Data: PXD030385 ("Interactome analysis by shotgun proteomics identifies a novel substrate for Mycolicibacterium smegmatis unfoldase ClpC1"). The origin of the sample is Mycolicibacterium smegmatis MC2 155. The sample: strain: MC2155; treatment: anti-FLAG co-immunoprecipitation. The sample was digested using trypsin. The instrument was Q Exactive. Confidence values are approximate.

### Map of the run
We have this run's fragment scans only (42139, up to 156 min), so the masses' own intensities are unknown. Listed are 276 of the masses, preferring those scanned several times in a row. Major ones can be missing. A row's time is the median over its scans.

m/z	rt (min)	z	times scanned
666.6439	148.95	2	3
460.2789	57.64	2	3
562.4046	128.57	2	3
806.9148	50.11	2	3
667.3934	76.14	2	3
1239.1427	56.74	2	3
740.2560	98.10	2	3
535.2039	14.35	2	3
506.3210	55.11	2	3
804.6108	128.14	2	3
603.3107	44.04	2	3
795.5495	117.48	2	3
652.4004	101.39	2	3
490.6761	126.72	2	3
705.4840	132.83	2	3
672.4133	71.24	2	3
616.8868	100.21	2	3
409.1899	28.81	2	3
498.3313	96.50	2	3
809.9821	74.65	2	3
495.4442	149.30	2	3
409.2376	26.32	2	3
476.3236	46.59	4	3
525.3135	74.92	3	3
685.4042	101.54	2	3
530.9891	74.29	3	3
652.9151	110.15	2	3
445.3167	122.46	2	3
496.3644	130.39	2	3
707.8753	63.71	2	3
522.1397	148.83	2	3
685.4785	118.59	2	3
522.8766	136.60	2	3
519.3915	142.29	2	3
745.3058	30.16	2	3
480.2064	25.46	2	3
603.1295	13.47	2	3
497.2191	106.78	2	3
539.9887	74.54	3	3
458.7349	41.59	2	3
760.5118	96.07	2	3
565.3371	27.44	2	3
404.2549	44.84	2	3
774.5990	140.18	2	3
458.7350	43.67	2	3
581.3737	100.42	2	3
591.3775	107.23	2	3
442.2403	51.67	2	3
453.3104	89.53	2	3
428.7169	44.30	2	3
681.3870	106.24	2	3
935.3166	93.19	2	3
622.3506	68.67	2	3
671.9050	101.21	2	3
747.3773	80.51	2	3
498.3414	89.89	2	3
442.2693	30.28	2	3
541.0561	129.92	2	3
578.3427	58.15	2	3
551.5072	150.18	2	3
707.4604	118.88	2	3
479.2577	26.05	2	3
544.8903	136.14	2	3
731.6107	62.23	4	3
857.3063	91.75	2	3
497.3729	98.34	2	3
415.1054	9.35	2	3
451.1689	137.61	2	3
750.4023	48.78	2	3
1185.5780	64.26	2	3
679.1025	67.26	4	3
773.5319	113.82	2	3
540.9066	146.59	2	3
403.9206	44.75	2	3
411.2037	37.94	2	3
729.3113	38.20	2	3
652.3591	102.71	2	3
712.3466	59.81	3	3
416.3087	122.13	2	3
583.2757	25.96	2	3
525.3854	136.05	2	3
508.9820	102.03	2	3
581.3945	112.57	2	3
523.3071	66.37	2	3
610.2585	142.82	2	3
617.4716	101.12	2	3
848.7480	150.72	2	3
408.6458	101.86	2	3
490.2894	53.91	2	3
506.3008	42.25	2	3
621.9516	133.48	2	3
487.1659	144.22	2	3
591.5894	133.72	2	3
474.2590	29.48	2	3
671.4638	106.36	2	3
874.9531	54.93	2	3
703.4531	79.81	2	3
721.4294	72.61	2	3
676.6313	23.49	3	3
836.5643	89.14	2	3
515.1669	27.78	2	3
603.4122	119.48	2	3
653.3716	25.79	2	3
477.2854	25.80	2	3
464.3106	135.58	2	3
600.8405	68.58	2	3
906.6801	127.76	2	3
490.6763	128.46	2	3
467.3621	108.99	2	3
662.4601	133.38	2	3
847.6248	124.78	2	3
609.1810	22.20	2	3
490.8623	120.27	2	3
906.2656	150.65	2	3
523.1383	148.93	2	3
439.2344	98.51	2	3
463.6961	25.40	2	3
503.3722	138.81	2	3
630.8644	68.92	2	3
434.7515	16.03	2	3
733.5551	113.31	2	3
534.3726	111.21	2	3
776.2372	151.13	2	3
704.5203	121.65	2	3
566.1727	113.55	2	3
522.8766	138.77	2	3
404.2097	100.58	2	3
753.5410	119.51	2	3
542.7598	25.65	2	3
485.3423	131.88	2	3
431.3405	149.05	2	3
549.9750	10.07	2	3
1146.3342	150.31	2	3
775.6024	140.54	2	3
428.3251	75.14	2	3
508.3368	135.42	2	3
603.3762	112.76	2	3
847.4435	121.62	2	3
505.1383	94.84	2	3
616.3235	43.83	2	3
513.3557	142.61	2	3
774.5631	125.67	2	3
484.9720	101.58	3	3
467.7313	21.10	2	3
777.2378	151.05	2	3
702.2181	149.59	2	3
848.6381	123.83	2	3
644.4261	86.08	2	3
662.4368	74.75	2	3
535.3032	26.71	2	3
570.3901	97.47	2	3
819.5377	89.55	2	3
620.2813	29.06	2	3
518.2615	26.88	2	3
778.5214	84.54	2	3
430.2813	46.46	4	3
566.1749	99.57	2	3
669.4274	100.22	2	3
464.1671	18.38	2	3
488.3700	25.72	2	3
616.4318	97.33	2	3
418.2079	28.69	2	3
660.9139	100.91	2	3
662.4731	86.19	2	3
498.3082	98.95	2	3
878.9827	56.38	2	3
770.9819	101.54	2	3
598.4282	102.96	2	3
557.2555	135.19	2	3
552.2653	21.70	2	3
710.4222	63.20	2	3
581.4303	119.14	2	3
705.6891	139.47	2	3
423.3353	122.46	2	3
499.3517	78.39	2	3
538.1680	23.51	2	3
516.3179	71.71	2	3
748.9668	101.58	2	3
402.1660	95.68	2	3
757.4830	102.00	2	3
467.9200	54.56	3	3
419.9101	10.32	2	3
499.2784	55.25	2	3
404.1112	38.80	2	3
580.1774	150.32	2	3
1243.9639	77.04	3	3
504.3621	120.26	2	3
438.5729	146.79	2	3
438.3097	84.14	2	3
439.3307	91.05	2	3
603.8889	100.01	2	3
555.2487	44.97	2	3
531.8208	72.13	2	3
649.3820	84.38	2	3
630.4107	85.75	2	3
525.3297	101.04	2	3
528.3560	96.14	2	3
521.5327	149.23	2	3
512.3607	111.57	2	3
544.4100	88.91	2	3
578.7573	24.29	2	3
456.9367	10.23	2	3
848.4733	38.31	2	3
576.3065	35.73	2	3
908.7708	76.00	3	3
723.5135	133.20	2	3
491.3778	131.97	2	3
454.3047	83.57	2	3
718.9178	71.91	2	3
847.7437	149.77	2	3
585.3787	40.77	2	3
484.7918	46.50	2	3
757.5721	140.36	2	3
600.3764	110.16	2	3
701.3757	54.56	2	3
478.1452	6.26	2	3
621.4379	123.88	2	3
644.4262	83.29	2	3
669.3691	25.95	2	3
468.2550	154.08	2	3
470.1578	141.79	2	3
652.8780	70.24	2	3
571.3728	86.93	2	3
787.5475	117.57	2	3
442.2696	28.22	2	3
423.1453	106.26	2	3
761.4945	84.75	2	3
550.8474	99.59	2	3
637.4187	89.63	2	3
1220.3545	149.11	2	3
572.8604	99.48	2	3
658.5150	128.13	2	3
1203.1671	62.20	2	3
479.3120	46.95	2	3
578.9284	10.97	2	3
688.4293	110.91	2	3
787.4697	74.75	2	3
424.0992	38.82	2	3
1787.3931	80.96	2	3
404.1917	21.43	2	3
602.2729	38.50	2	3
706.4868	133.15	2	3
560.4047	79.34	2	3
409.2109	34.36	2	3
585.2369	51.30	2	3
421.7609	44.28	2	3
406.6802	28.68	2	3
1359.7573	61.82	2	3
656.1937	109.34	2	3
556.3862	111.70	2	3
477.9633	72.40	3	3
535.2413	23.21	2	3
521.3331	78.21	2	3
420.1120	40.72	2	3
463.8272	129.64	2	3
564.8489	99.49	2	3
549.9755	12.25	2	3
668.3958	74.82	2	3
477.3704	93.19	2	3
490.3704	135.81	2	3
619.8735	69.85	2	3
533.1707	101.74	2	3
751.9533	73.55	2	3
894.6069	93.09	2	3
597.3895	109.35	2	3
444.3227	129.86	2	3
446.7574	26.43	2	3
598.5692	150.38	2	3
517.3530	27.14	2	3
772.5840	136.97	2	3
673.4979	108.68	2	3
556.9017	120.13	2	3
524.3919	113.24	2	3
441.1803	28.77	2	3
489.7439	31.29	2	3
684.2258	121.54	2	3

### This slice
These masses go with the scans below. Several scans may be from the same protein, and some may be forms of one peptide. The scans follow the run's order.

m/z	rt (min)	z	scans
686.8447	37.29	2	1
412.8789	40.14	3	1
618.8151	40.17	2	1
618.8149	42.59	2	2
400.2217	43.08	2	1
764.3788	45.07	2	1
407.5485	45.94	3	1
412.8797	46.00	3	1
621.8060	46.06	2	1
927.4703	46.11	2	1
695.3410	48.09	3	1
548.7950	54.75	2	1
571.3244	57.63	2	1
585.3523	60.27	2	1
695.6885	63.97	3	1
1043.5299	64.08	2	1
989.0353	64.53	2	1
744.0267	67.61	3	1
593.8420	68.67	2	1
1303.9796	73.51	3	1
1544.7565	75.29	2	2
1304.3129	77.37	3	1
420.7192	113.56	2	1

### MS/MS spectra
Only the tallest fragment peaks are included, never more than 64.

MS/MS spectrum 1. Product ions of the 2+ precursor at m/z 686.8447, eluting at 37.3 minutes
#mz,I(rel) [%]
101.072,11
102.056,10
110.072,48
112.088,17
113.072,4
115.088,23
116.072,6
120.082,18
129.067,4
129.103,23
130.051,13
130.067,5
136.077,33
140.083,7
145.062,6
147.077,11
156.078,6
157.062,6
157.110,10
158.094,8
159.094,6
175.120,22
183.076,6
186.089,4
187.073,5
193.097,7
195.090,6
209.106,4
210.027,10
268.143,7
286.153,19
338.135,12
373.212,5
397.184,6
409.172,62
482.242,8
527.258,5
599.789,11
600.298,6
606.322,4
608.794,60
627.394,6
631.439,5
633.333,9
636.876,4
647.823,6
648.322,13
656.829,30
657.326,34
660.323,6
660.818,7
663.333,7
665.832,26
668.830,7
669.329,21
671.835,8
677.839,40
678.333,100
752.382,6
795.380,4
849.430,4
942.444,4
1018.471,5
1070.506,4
Best match: [+42.0106]-SRQFSSRSGYR - 0.99
Marked peaks: 101.07 immonium Q, 102.06 a1, 112.09 immonium R-17, 120.08 immonium F, 130.05 b1, 136.08 immonium Y, 157.11 y1-18, 158.09 y1-17, 175.12 y1, 268.14 b2-18, 286.15 b2, 397.18 b3-17, 482.24 y4, 599.79 b10(2+), 648.32 b5, 677.84 prec-18(2+), 678.33 prec-17(2+), 795.38 y7-17, 942.44 y8-17, 1018.47 b9-17, 1070.51 y9-17

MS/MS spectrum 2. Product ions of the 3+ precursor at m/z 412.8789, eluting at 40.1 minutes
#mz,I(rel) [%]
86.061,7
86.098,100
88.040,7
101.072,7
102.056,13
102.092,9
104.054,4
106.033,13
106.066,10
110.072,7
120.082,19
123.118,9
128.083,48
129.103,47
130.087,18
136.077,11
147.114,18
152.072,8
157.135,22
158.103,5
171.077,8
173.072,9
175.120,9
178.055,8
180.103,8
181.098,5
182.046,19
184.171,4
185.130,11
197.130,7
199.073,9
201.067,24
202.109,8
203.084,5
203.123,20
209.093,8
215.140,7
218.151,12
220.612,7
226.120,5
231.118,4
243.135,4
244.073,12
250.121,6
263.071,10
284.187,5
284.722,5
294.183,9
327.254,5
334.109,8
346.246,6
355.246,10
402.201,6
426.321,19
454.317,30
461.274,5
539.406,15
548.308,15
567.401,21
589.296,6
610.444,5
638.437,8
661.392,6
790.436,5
Best match: DM[+15.9949]ALELSDKAK - 0.99
Marked peaks: 86.10 immonium L/I, 88.04 a1, 102.06 immonium E, 104.05 immonium M, 129.10 y1-18, 130.09 y1-17, 147.11 y1, 199.07 b2-64, 218.15 y2, 263.07 b2, 334.11 b3, 346.25 y3, 402.20 internal-SDKA, 461.27 y4, 548.31 y5, 661.39 y6, 790.44 y7

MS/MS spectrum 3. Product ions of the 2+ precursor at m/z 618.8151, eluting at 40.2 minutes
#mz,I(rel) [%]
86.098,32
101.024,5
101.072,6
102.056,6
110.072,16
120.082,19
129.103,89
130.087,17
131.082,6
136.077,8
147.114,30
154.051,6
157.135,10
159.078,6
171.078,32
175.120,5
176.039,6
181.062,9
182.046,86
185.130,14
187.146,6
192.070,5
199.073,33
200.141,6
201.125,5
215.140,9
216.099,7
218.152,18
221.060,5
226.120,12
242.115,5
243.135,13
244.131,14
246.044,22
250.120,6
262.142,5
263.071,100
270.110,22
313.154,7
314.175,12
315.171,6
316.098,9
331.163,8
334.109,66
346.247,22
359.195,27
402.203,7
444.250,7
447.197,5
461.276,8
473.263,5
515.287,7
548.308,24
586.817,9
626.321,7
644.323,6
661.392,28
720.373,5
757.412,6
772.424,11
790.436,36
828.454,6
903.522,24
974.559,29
Same neutral mass as scan 2, at another charge and at about the same time. Shared peaks include that scan's b3, y1, y2, y3, y4, y5, y6 and y7.
Best match: DM[+15.9949]ALELSDKAK - 0.99
Marked peaks: 86.10 immonium L/I, 102.06 immonium E, 129.10 y1-18, 130.09 y1-17, 147.11 y1, 157.14 internal-AL-28, 185.13 internal-AL, 199.07 b2-64, 200.14 y2-18, 201.13 y2-17, 215.14 internal-LE-28, 218.15 y2, 243.14 internal-LE, 244.13 internal-DK, 263.07 b2, 270.11 b3-64, 313.15 internal-SDK-18, 314.18 internal-ALE, 315.17 internal-DKA, 316.10 b3-18, 331.16 internal-SDK, 334.11 b3, 346.25 y3, 402.20 internal-SDKA, 444.25 y4-17, 447.20 b4, 461.28 y4, 548.31 y5, 586.82 prec-64(2+), 661.39 y6, 772.42 y7-18, 790.44 y7, 903.52 y8, 974.56 y9

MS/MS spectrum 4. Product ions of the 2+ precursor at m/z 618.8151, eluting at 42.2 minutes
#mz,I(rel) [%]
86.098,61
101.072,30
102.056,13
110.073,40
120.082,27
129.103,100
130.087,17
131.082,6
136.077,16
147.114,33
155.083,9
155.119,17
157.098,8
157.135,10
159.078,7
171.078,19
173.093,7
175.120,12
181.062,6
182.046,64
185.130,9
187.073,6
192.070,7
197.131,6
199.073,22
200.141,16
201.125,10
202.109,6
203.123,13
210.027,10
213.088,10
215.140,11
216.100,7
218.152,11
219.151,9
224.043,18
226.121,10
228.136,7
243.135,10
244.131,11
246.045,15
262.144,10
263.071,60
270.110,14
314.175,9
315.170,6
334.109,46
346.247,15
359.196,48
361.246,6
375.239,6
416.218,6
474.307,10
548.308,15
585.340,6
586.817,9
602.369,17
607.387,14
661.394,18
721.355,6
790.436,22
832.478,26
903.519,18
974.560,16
The same precursor as scan 3, but 2 min later. Shared peaks include scan 3's y1, y2, y3, y5, y6, y7, y8 and y9.
Best match: DM[+15.9949]ALELSDKAK - 0.99
Marked peaks: 86.10 immonium L/I, 102.06 immonium E, 129.10 y1-18, 130.09 y1-17, 147.11 y1, 199.07 b2-64, 200.14 y2-18, 201.13 y2-17, 218.15 y2, 263.07 b2, 270.11 b3-64, 314.18 internal-ALE, 315.17 internal-DKA, 334.11 b3, 346.25 y3, 548.31 y5, 586.82 prec-64(2+), 661.39 y6, 790.44 y7, 903.52 y8, 974.56 y9

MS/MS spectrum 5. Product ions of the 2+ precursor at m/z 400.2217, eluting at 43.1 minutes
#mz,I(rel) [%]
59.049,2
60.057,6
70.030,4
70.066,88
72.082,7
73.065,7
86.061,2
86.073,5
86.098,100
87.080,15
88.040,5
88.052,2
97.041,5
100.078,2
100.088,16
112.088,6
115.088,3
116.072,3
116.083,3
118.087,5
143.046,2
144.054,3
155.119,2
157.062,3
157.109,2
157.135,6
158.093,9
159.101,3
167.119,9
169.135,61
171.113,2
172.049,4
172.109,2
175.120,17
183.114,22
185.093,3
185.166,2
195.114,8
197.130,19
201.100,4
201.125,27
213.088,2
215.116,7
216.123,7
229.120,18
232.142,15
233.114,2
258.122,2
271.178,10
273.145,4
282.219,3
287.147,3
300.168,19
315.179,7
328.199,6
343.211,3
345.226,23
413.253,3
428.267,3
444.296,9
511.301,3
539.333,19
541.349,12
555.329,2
Best match: no confident match

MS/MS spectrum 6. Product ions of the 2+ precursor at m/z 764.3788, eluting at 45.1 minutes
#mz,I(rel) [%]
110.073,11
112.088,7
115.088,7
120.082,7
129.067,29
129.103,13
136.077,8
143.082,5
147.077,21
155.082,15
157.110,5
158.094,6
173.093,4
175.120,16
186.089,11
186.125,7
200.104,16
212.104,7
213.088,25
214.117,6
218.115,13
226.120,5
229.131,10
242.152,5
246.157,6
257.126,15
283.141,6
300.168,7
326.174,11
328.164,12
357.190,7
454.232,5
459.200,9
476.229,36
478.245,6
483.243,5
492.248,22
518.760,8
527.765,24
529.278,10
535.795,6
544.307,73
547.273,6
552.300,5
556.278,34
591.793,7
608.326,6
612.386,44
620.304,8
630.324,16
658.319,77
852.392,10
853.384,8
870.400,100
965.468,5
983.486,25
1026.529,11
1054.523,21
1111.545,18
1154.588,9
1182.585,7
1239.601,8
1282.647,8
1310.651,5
Best match: RAETAEPDLAGAGAAGA - 0.99
Marked peaks: 112.09 immonium R-17, 115.09 internal-AA-28, 129.07 y2-18, 143.08 internal-AA, 147.08 y2, 155.08 internal-TA-18, 173.09 internal-TA, 186.09 internal-GAG, 200.10 y3-18, 213.09 internal-PD, 218.12 y3, 242.15 internal-LAG, 257.13 internal-AGAG, 326.17 internal-PDL, 357.19 b3, 454.23 internal-PDLAG, 483.24 b9-18(2+), 492.25 b9(2+), 518.76 b10-18(2+), 527.77 b10(2+), 529.28 b5, 547.27 b11-18(2+), 556.28 b11(2+), 591.79 b12(2+), 620.30 b13(2+), 630.32 a6, 658.32 b6, 852.39 b8-18, 853.38 b8-17, 870.40 b8, 965.47 b9-18, 983.49 b9, 1026.53 a10, 1054.52 b10, 1111.55 b11, 1154.59 a12, 1182.59 b12, 1239.60 b13, 1282.65 a14, 1310.65 b14

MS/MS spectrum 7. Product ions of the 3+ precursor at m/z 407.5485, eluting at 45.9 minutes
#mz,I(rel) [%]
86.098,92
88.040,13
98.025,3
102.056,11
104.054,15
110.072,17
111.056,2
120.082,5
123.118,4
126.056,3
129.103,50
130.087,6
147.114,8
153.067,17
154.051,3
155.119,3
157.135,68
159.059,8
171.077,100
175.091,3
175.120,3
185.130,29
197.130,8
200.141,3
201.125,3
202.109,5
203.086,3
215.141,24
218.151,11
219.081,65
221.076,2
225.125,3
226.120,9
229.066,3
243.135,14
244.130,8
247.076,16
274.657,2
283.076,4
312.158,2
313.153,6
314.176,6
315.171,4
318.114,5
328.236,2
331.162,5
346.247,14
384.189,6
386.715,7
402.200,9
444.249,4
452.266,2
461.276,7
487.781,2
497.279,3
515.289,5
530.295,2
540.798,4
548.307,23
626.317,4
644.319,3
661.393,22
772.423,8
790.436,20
Compared with scan 2, the neutral mass is about 15.99 Da lighter. Recurring here: scan 2's y1, y2, y3, y4, y5, y6 and y7. Shifted by that mass: scan 2's b2 to 247.08, b3 to 318.11.
Best match: DMALELSDKAK - 0.99
Marked peaks: 86.10 immonium L/I, 88.04 a1, 102.06 immonium E, 104.05 immonium M, 129.10 y1-18, 130.09 y1-17, 147.11 y1, 157.14 internal-AL-28, 175.09 internal-MA-28, 185.13 internal-AL, 200.14 y2-18, 201.13 y2-17, 203.09 internal-MA, 215.14 internal-LE-28, 218.15 y2, 219.08 a2, 225.13 internal-LE-18, 229.07 b2-18, 243.14 internal-LE, 244.13 internal-DK, 247.08 b2, 274.66 y5(2+), 313.15 internal-SDK-18, 314.18 internal-ALE, 315.17 internal-DKA, 318.11 b3, 328.24 y3-18, 331.16 internal-SDK, 346.25 y3, 386.72 y7-18(2+), 402.20 internal-SDKA, 444.25 y4-17, 452.27 y8(2+), 461.28 y4, 487.78 y9(2+), 530.30 y5-18, 548.31 y5, 661.39 y6, 772.42 y7-18, 790.44 y7

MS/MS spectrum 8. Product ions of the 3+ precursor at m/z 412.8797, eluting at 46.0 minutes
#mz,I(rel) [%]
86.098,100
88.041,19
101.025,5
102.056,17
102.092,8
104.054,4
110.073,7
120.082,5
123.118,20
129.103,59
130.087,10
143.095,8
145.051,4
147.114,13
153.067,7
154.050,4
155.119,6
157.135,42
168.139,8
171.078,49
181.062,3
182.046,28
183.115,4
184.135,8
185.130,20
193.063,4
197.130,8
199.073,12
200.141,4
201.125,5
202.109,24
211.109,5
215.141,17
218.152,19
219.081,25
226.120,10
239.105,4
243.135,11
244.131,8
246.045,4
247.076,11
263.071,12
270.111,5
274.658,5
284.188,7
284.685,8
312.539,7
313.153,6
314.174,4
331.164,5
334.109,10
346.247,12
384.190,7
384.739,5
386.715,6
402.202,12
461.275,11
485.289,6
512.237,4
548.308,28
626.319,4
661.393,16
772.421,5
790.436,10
Same neutral mass as scan 3, in a different charge state, but 6 min later. Recurring here: that scan's b3, y1, y2, y3, y4, y5, y6 and y7.
Best match: DM[+15.9949]ALELSDKAK - 0.99
Marked peaks: 86.10 immonium L/I, 88.04 a1, 102.06 immonium E, 104.05 immonium M, 129.10 y1-18, 130.09 y1-17, 147.11 y1, 199.07 b2-64, 200.14 y2-18, 201.13 y2-17, 218.15 y2, 263.07 b2, 270.11 b3-64, 274.66 y5(2+), 313.15 internal-SDK-18, 314.17 internal-ALE, 331.16 internal-SDK, 334.11 b3, 346.25 y3, 386.72 y7-18(2+), 402.20 internal-SDKA, 461.28 y4, 512.24 b5-64, 548.31 y5, 661.39 y6, 772.42 y7-18, 790.44 y7

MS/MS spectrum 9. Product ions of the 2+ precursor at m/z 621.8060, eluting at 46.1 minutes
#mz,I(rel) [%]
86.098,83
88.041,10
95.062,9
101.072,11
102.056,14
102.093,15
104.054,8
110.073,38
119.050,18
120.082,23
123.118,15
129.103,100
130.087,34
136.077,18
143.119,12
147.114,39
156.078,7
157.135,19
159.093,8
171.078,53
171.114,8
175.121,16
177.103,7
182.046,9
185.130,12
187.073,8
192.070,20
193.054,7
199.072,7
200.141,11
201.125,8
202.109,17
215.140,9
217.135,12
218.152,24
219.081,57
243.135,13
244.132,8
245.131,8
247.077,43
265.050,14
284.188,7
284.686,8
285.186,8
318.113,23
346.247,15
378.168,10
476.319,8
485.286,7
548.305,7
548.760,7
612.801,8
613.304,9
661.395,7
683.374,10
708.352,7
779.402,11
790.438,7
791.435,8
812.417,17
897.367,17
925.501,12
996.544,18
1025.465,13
Relative to scan 7, the neutral mass is about 21.97 Da heavier. Recurring here: scan 7's b2, b3, y1, y2, y3, y5 and y6. Shifted by that mass: scan 7's y7 to 812.42.
Best match: DMALELSDKAK plus a sodium ion in place of a proton (+21.982 Da), site not determined - 0.90
Marked peaks: 86.10 immonium L/I, 88.04 a1, 104.05 immonium M, 129.10 y1-18, 130.09 y1-17, 147.11 y1, 157.14 internal-AL-28, 185.13 internal-AL, 200.14 y2-18, 201.13 y2-17, 218.15 y2, 219.08 a2, 244.13 internal-DK, 247.08 b2, 318.11 b3, 346.25 y3, 548.31 y5, 548.76 b10(2+), 612.80 prec-18(2+), 613.30 prec-18(2+) isotope, 661.40 y6, 812.42 y7, 897.37 b8, 925.50 y8, 996.54 y9, 1025.47 b9

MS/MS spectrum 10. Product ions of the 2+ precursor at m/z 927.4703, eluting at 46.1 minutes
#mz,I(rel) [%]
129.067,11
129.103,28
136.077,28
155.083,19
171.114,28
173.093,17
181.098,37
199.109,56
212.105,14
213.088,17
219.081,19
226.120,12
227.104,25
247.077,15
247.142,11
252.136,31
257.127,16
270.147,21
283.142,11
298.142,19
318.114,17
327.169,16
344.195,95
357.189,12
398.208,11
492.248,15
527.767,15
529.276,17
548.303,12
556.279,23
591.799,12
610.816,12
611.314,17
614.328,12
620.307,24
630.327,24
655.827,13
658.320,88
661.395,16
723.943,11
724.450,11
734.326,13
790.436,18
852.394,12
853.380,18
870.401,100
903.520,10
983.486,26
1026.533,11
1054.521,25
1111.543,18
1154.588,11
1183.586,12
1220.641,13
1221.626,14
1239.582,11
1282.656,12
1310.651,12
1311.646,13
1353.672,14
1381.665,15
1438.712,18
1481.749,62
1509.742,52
Against scan 6, this peptide measures about 326.18 Da heavier. The peaks in common include that scan's b9, b10, b10(2+), b11, b11(2+), b12(2+), b13(2+) and b14.
Best match: RAETAEPDLAGAGAAGAPTAG - 0.90
Marked peaks: 129.07 y2-18, 226.12 internal-GAP, 252.14 internal-APT-18, 257.13 internal-AGAG, 270.15 internal-APT, 298.14 internal-AEP, 327.17 y4-18, 357.19 b3, 398.21 y5-18, 527.77 b10(2+), 529.28 b5, 556.28 b11(2+), 591.80 b12(2+), 620.31 b13(2+), 630.33 a6, 655.83 b14(2+), 658.32 b6, 852.39 b8-18, 853.38 b8-17, 870.40 b8, 983.49 b9, 1026.53 a10, 1054.52 b10, 1111.54 b11, 1282.66 a14, 1310.65 b14, 1311.65 b14 isotope, 1381.67 b15, 1438.71 b16, 1481.75 a17, 1509.74 b17

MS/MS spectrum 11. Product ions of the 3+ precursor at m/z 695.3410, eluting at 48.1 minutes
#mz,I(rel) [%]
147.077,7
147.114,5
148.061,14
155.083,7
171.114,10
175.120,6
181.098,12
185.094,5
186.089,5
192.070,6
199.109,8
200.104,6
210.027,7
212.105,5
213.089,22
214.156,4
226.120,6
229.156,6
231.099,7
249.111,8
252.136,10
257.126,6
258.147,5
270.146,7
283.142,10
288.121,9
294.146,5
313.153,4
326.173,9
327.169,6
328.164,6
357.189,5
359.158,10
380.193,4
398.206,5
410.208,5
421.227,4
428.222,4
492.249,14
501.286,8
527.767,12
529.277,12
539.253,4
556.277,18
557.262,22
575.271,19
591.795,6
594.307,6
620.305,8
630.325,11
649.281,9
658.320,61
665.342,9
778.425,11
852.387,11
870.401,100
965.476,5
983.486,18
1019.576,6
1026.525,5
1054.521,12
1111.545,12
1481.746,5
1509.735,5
Compared with scan 10, this peptide measures about 230.08 Da heavier. The peaks in common include that scan's b9, b10, b10(2+), b11, b11(2+), b12(2+), b13(2+) and b17.
Best match: RAETAEPDLAGAGAAGAPTAGTE - 0.99
Marked peaks: 148.06 y1, 171.11 internal-PT-28, 181.10 internal-PT-18, 185.09 internal-PD-28, 186.09 internal-GAG, 199.11 internal-PT, 200.10 internal-AGA, 213.09 internal-PD, 226.12 internal-GAP, 231.10 y2-18, 249.11 y2, 252.14 internal-APT-18, 257.13 internal-AGAG, 270.15 internal-APT, 288.12 y3-18, 326.17 internal-PDL, 327.17 internal-GAPT, 357.19 b3, 359.16 y4-18, 492.25 b9(2+), 527.77 b10(2+), 529.28 b5, 556.28 b11(2+), 557.26 y6-18, 575.27 y6, 591.80 b12(2+), 620.31 b13(2+), 630.33 a6, 658.32 b6, 852.39 b8-18, 870.40 b8, 965.48 b9-18, 983.49 b9, 1026.53 a10, 1054.52 b10, 1111.55 b11, 1481.75 a17, 1509.74 b17

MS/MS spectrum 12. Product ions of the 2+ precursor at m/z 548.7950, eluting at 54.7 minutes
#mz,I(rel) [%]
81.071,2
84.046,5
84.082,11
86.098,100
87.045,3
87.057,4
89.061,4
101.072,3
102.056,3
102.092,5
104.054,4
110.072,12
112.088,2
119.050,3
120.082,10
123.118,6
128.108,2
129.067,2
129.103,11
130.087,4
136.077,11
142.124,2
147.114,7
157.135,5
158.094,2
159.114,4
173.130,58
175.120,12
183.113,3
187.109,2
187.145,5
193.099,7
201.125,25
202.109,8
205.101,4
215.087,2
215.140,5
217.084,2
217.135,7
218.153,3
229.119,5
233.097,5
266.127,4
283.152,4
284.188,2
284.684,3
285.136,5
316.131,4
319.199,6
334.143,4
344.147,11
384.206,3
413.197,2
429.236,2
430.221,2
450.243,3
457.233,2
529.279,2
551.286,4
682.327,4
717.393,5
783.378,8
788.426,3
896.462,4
Best match: SLLTMTMTAK - 0.99
Marked peaks: 84.08 immonium K-17, 86.10 immonium L/I, 104.05 immonium M, 129.10 y1-18, 130.09 y1-17, 147.11 y1, 173.13 a2, 183.11 b2-18, 187.15 internal-LT-28, 201.13 b2, 205.10 internal-TM-28, 215.09 internal-TM-18, 215.14 internal-LT, 218.15 y2, 233.10 internal-TM, 319.20 y3, 334.14 internal-TMT, 450.24 y4, 551.29 y5, 682.33 y6, 783.38 y7, 896.46 y8

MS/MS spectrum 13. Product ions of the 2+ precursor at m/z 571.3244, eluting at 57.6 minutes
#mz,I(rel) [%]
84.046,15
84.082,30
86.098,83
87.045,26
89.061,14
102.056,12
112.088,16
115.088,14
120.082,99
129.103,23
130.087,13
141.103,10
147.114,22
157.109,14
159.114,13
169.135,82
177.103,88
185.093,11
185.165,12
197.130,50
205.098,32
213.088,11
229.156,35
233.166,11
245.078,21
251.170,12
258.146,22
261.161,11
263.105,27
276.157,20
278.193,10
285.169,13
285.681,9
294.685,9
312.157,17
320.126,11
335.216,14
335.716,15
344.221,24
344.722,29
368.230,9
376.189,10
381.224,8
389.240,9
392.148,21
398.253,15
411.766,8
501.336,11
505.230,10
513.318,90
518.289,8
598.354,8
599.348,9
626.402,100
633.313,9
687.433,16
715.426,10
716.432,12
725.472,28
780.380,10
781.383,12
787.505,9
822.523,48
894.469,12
Best match: GFDPVLGARPL - 0.99
Marked peaks: 86.10 immonium L/I, 112.09 immonium R-17, 120.08 immonium F, 169.14 internal-PV-28, 177.10 a2, 185.09 internal-DP-28, 197.13 internal-PV, 205.10 b2, 213.09 internal-DP, 229.16 y2, 263.11 internal-FD, 285.17 internal-GAR, 312.16 internal-DPV, 320.13 b3, 368.23 y3-17, 398.25 internal-LGAR, 411.77 y8(2+), 513.32 y5, 626.40 y6, 725.47 y7, 822.52 y8

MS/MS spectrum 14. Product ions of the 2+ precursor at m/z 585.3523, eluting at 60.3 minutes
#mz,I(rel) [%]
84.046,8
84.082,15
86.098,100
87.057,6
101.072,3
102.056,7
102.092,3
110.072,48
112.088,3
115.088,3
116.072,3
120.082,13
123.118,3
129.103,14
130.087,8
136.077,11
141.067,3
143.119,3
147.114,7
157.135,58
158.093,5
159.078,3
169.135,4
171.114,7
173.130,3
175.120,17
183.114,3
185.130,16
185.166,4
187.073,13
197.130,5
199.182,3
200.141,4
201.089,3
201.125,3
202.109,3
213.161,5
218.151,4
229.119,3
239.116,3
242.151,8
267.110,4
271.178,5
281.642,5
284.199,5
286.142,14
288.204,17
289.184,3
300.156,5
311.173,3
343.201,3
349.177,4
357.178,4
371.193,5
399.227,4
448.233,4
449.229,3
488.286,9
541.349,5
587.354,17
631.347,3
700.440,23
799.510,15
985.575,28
Best match: AIGEVIVAELR - 0.99
Marked peaks: 84.05 immonium E-18, 86.10 immonium L/I, 102.06 immonium E, 112.09 immonium R-17, 143.12 internal-IG-28, 157.14 a2, 158.09 y1-17, 159.08 internal-GE-28, 171.11 internal-IG, 175.12 y1, 185.13 b2, 185.17 internal-VI-28, 187.07 internal-GE, 201.09 internal-AE, 201.13 internal-EV-28, 213.16 internal-VI, 229.12 internal-EV, 242.15 b3, 271.18 y2-17, 284.20 internal-IVA, 286.14 internal-GEV, 288.20 y2, 300.16 internal-IGE, 343.20 a4, 371.19 b4, 399.23 internal-IGEV, 488.29 y4, 587.35 y5, 700.44 y6, 799.51 y7, 985.58 y9

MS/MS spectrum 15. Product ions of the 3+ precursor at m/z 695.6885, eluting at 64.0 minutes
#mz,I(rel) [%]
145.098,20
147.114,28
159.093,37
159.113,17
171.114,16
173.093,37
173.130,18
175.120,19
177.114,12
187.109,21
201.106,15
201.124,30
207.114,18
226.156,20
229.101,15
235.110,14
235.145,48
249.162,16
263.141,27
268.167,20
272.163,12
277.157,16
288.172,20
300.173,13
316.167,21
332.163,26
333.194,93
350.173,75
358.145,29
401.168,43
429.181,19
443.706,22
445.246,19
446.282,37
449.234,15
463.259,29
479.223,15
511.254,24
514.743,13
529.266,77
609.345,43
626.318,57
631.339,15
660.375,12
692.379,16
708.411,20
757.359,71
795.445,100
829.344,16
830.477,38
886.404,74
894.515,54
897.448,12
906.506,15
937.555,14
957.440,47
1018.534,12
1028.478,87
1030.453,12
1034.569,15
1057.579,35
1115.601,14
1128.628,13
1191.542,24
Best match: KPTSDPMEAAYVSVYLWK - 0.99
Marked peaks: 147.11 y1, 159.09 immonium W, 159.11 internal-VS-28, 187.11 internal-VS, 201.11 internal-PM-28, 207.11 internal-AY-28, 226.16 b2, 229.10 internal-PM, 235.11 internal-AY, 235.15 internal-YV-28, 249.16 internal-YL-28, 263.14 internal-YV, 277.16 internal-YL, 300.17 internal-LW, 316.17 y2-17, 332.16 internal-YVS-18, 333.19 y2, 350.17 internal-YVS, 358.15 internal-PME, 401.17 internal-PTSD, 429.18 internal-PMEA, 443.71 b8(2+), 446.28 y3, 463.26 internal-SVYL, 479.22 b9(2+), 511.25 b5-18, 514.74 b10(2+), 529.27 b5, 609.35 y4, 626.32 b6, 708.41 y5, 757.36 b7, 795.45 y6, 886.40 b8, 894.52 y7, 957.44 b9, 1028.48 b10, 1057.58 y8, 1191.54 b11

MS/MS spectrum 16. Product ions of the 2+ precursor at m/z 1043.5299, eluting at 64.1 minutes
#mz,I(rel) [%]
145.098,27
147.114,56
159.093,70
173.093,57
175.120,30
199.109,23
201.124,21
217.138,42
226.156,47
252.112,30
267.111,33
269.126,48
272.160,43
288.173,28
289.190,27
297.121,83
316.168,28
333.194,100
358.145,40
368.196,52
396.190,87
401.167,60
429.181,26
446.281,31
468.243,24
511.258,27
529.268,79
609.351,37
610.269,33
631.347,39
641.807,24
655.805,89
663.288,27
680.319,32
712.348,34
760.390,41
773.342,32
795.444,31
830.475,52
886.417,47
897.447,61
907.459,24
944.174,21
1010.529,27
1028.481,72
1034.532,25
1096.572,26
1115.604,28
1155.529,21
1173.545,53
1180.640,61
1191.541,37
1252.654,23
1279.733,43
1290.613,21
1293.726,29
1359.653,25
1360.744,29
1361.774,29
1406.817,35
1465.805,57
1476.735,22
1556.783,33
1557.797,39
Best match: KPTSDPMEAAYVSVYLWK picked at isotope +1 - 0.99
Marked peaks: 147.11 y1, 159.09 immonium W, 226.16 b2, 316.17 y2-17, 333.19 y2, 358.15 internal-PME, 401.17 internal-PTSD, 429.18 internal-PMEA, 446.28 y3, 511.26 b5-18, 529.27 b5, 609.35 y4, 663.29 internal-PMEAAY, 680.32 b13-18(2+), 795.44 y6, 1028.48 b10, 1173.55 b11-18, 1191.54 b11, 1290.61 b12, 1359.65 b13-18, 1556.78 y13, 1557.80 y13 isotope

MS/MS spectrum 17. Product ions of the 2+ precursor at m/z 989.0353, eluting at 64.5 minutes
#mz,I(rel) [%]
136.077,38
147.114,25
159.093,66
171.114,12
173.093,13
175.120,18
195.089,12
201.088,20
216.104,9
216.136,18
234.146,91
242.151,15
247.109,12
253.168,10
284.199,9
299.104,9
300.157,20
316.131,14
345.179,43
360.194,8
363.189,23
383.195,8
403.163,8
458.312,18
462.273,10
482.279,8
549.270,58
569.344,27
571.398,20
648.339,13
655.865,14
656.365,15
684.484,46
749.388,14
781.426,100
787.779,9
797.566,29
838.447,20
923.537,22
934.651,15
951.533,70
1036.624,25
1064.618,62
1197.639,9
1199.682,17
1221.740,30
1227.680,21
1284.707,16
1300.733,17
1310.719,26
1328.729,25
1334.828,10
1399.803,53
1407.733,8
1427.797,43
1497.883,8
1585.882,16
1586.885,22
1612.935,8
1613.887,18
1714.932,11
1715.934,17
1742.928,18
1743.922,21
Best match: IGEIRPDGLIYTVWESK picked at isotope +1 - 0.99
Marked peaks: 136.08 immonium Y, 147.11 y1, 159.09 immonium W, 171.11 b2, 216.14 y2-18, 234.15 y2, 284.20 internal-GLI, 300.16 b3, 316.13 internal-WE, 345.18 y3-18, 363.19 y3, 383.20 internal-PDGL, 403.16 internal-WES, 549.27 y4, 569.34 b5, 648.34 y5, 655.87 b12-18(2+), 656.37 b12-18(2+) isotope, 749.39 y6, 781.43 b7, 838.45 b8, 923.54 a9, 951.53 b9, 1036.62 a10, 1064.62 b10, 1199.68 a11, 1227.68 b11, 1300.73 a12, 1310.72 b12-18, 1328.73 b12, 1399.80 a13, 1407.73 y12, 1427.80 b13, 1585.88 a14, 1586.89 a14 isotope, 1613.89 b14, 1714.93 a15, 1715.93 a15 isotope, 1742.93 b15, 1743.92 b15 isotope

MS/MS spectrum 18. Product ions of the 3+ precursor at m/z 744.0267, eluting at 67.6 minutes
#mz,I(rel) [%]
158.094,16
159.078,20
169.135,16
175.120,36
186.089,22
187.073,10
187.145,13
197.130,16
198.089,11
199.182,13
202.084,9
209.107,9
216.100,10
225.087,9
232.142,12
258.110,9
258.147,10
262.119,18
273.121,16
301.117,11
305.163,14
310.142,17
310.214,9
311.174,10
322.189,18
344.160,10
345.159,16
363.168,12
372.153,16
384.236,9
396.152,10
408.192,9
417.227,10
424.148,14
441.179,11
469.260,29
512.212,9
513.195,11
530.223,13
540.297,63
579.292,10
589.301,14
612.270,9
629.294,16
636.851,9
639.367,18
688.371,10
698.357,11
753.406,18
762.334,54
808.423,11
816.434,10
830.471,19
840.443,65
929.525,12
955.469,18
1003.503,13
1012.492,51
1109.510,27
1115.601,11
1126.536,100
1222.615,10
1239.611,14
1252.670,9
Best match: SANADAVFNTLNGDSNVAFFR - 0.99
Marked peaks: 158.09 y1-17, 159.08 b2, 175.12 y1, 186.09 internal-AN, 187.07 internal-AD, 198.09 internal-NT-18, 202.08 internal-SN, 216.10 internal-NT, 258.11 internal-ADA, 262.12 internal-FN, 273.12 b3, 301.12 internal-NAD, 305.16 y2-17, 322.19 y2, 344.16 b4, 345.16 internal-FNT-18, 363.17 internal-FNT, 372.15 internal-ANAD, 441.18 b5-18, 469.26 y3, 512.21 b6-18, 513.20 b6-17, 530.22 b6, 540.30 y4, 612.27 b7-17, 629.29 b7, 639.37 y5, 753.41 y6, 840.44 y7, 955.47 y8, 1012.49 y9, 1109.51 y10-17, 1126.54 y10, 1239.61 y11

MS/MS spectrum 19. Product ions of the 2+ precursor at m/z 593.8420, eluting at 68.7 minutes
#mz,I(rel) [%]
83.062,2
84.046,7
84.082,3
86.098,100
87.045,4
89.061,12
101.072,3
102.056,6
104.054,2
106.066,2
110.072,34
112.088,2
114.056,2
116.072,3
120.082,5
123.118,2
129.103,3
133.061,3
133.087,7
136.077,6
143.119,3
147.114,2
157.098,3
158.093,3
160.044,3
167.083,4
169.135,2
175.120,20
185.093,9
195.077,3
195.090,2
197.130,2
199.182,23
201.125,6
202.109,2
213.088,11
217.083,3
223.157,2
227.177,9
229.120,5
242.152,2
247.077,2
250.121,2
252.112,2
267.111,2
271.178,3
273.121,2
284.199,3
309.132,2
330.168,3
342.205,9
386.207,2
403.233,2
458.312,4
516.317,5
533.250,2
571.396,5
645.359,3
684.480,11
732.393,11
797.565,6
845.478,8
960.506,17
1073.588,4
Best match: ILDLSELLDR - 0.99
Marked peaks: 84.05 immonium E-18, 86.10 immonium L/I, 102.06 immonium E, 112.09 immonium R-17, 158.09 y1-17, 175.12 y1, 199.18 a2, 201.13 internal-LS, 217.08 internal-SE, 227.18 b2, 229.12 internal-LD, 273.12 y2-17, 330.17 internal-LSE, 342.21 b3, 386.21 y3-17, 403.23 y3, 516.32 y4, 645.36 y5, 732.39 y6, 845.48 y7, 960.51 y8, 1073.59 y9

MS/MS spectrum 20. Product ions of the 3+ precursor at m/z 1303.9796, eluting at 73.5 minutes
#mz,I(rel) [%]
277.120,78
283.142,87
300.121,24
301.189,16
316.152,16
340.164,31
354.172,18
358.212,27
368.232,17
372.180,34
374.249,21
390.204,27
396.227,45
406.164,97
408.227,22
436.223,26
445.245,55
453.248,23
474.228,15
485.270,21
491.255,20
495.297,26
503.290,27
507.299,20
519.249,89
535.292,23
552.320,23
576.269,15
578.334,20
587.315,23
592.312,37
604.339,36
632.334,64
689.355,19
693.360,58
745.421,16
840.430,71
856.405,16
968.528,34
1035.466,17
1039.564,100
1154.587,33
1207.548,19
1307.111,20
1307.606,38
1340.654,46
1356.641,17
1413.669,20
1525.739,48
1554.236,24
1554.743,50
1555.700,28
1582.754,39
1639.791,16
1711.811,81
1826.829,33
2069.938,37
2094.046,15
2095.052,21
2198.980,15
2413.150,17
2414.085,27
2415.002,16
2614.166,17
Best match: ILFEEIGPGQLVTVDVEGWDGEGQGEDAKFTFSGGPK picked at isotope +1 - 0.99
Marked peaks: 277.12 internal-FE, 283.14 internal-PGQ, 301.19 y3, 316.15 internal-TVD, 340.16 internal-GPGQ, 358.21 y4, 372.18 internal-EEI, 374.25 b3, 390.20 internal-LFE, 396.23 internal-PGQL, 406.16 internal-FEE, 445.25 y5, 495.30 internal-PGQLV, 503.29 b4, 519.25 internal-LFEE, 592.31 y6, 604.34 a5, 632.33 b5, 693.36 y7, 745.42 b6, 840.43 y8, 856.41 y17(2+), 968.53 y9, 1035.47 y20(2+), 1039.56 y10, 1154.59 y11, 1307.11 y25(2+), 1307.61 y25(2+) isotope, 1340.65 y13, 1356.64 y26(2+), 1525.74 y15, 1554.24 y30(2+), 1554.74 y30(2+) isotope, 1582.75 y31(2+), 1711.81 y17, 1826.83 y18, 2069.94 y20, 2198.98 y21

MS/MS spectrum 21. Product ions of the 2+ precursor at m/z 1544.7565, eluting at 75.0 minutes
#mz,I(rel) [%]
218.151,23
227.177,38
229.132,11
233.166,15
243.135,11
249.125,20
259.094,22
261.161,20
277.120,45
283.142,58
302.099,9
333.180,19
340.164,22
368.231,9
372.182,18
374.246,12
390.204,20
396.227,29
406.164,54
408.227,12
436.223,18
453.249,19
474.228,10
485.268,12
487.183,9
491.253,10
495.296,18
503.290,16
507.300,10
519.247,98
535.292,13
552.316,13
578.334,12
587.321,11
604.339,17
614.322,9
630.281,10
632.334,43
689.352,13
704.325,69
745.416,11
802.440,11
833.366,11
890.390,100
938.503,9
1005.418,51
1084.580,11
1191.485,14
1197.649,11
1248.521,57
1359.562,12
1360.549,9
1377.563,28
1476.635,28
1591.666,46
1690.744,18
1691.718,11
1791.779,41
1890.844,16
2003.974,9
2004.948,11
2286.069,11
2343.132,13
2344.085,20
Best match: ILFEEIGPGQLVTVDVEGWDGEGQGEDAK picked at isotope +1 - 0.99
Marked peaks: 218.15 y2, 227.18 b2, 233.17 internal-LF-28, 243.14 internal-EI, 249.13 internal-FE-28, 259.09 internal-EE, 261.16 internal-LF, 277.12 internal-FE, 283.14 internal-PGQ, 302.10 internal-DGE, 333.18 y3, 340.16 internal-GPGQ, 372.18 internal-EEI, 374.25 b3, 390.20 internal-LFE, 396.23 internal-PGQL, 406.16 internal-FEE, 495.30 internal-PGQLV, 503.29 b4, 519.25 y5, 604.34 a5, 614.32 b5-18, 630.28 y6-17, 632.33 b5, 704.33 y7, 745.42 b6, 802.44 b7, 833.37 y8, 890.39 y9, 938.50 b9-18, 1005.42 y10, 1084.58 b10, 1197.65 b11, 1248.52 y12, 1359.56 y13-18, 1360.55 y13-17, 1377.56 y13, 1476.64 y14, 1591.67 y15, 1690.74 y16, 1791.78 y17, 1890.84 y18, 2286.07 y22

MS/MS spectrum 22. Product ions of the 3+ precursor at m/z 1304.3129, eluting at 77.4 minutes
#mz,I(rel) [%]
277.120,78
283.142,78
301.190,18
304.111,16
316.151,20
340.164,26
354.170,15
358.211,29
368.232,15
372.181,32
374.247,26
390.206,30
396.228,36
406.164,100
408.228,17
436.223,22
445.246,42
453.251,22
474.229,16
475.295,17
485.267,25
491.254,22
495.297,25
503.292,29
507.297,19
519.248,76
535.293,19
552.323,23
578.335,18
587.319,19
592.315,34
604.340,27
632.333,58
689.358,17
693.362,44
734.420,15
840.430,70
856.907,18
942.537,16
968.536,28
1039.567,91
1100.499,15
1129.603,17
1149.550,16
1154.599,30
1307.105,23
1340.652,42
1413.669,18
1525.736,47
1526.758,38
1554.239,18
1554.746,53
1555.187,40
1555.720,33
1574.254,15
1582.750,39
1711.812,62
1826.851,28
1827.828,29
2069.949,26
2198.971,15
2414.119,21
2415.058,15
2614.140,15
Best match: ILFEEIGPGQLVTVDVEGWDGEGQGEDAKFTFSGGPK picked at isotope +2 - 0.99
Marked peaks: 277.12 internal-FE, 283.14 internal-PGQ, 301.19 y3, 316.15 internal-TVD, 340.16 internal-GPGQ, 354.17 internal-EEI-18, 358.21 y4, 372.18 internal-EEI, 374.25 b3, 390.21 internal-LFE, 396.23 internal-PGQL, 406.16 internal-FEE, 445.25 y5, 475.30 a4, 495.30 internal-PGQLV, 503.29 b4, 519.25 internal-LFEE, 592.32 y6, 604.34 a5, 632.33 b5, 693.36 y7, 840.43 y8, 968.54 y9, 1039.57 y10, 1149.55 y22(2+), 1154.60 y11, 1307.11 y25(2+), 1340.65 y13, 1525.74 y15, 1526.76 b29-17(2+), 1554.24 y30(2+), 1554.75 y30(2+) isotope, 1574.25 y31-17(2+), 1582.75 y31(2+), 1711.81 y17, 1826.85 y18, 2069.95 y20, 2198.97 y21

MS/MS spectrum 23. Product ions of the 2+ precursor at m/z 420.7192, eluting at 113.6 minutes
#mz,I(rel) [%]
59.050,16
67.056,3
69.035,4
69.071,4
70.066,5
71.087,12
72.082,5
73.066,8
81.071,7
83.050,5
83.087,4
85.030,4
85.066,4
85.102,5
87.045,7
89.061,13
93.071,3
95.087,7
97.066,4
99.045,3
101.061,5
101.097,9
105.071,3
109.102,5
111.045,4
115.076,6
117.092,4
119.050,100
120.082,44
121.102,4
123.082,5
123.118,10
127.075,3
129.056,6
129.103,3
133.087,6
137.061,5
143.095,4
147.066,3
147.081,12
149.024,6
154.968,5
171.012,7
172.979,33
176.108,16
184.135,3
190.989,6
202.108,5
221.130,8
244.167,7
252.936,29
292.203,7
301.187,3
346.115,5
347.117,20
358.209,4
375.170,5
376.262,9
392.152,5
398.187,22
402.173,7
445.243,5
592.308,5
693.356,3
Best match: FTFSGGPK - 0.90
Marked peaks: 70.07 immonium P, 120.08 immonium F, 129.10 y1-18, 221.13 a2, 244.17 y2, 301.19 y3, 358.21 y4, 445.24 y5, 592.31 y6, 693.36 y7

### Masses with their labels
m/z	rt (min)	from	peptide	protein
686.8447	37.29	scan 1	[+42.0106]-SRQFSSRSGYR	KRT1 of Homo sapiens (or a close relative), a contaminant
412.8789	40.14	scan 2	DM[+15.9949]ALELSDKAK	clpC1
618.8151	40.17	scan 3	DM[+15.9949]ALELSDKAK	clpC1
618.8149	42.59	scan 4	DM[+15.9949]ALELSDKAK	clpC1
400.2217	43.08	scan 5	not assigned	-
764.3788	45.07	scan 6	RAETAEPDLAGAGAAGA	clpC1
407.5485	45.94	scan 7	DMALELSDKAK	clpC1
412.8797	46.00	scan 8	DM[+15.9949]ALELSDKAK	clpC1
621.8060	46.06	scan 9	DMALELSDKAK plus a sodium ion in place of a proton (+21.982 Da), site not determined	clpC1
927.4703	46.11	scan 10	RAETAEPDLAGAGAAGAPTAG	clpC1
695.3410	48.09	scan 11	RAETAEPDLAGAGAAGAPTAGTE	clpC1
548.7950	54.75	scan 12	SLLTMTMTAK	gabT
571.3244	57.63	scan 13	GFDPVLGARPL	clpC1
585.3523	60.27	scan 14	AIGEVIVAELR	gabT
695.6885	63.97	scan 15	KPTSDPMEAAYVSVYLWK	Extracellular ligand-binding receptor (I7G843)
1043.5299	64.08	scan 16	KPTSDPMEAAYVSVYLWK picked at isotope +1	Extracellular ligand-binding receptor (I7G843)
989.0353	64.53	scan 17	IGEIRPDGLIYTVWESK picked at isotope +1	Extracellular ligand-binding receptor (I7G843)
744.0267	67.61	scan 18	SANADAVFNTLNGDSNVAFFR	Extracellular ligand-binding receptor (I7G843)
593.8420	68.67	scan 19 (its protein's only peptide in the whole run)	ILDLSELLDR	sugC (rests on one peptide)
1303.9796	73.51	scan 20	ILFEEIGPGQLVTVDVEGWDGEGQGEDAKFTFSGGPK picked at isotope +1	clpC1
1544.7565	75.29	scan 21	ILFEEIGPGQLVTVDVEGWDGEGQGEDAK picked at isotope +1	clpC1
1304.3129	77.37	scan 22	ILFEEIGPGQLVTVDVEGWDGEGQGEDAKFTFSGGPK picked at isotope +2	clpC1
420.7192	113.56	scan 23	FTFSGGPK	clpC1

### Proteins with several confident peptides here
- Scans 2, 3, 4, 6, 7, 8, 9, 10, 11, 13, 20, 21, 22 and 23: 8 peptides of ATP-dependent Clp protease ATP-binding subunit ClpC1 (clpC1, A0R574). These scans cover residues 746-756, 763-773 and 789-848 of its 848 residues.
- Scans 12 and 14: 2 peptides of (S)-3-amino-2-methylpropionate transaminase (gabT, A0R6V5). These scans cover residues 164-173 and 353-363 of its 450 residues.
- Scans 15, 16, 17 and 18: 3 peptides of Extracellular ligand-binding receptor (MSMEI_2907, I7G843). These scans cover residues 238-258, 324-341 and 386-402 of its 422 residues.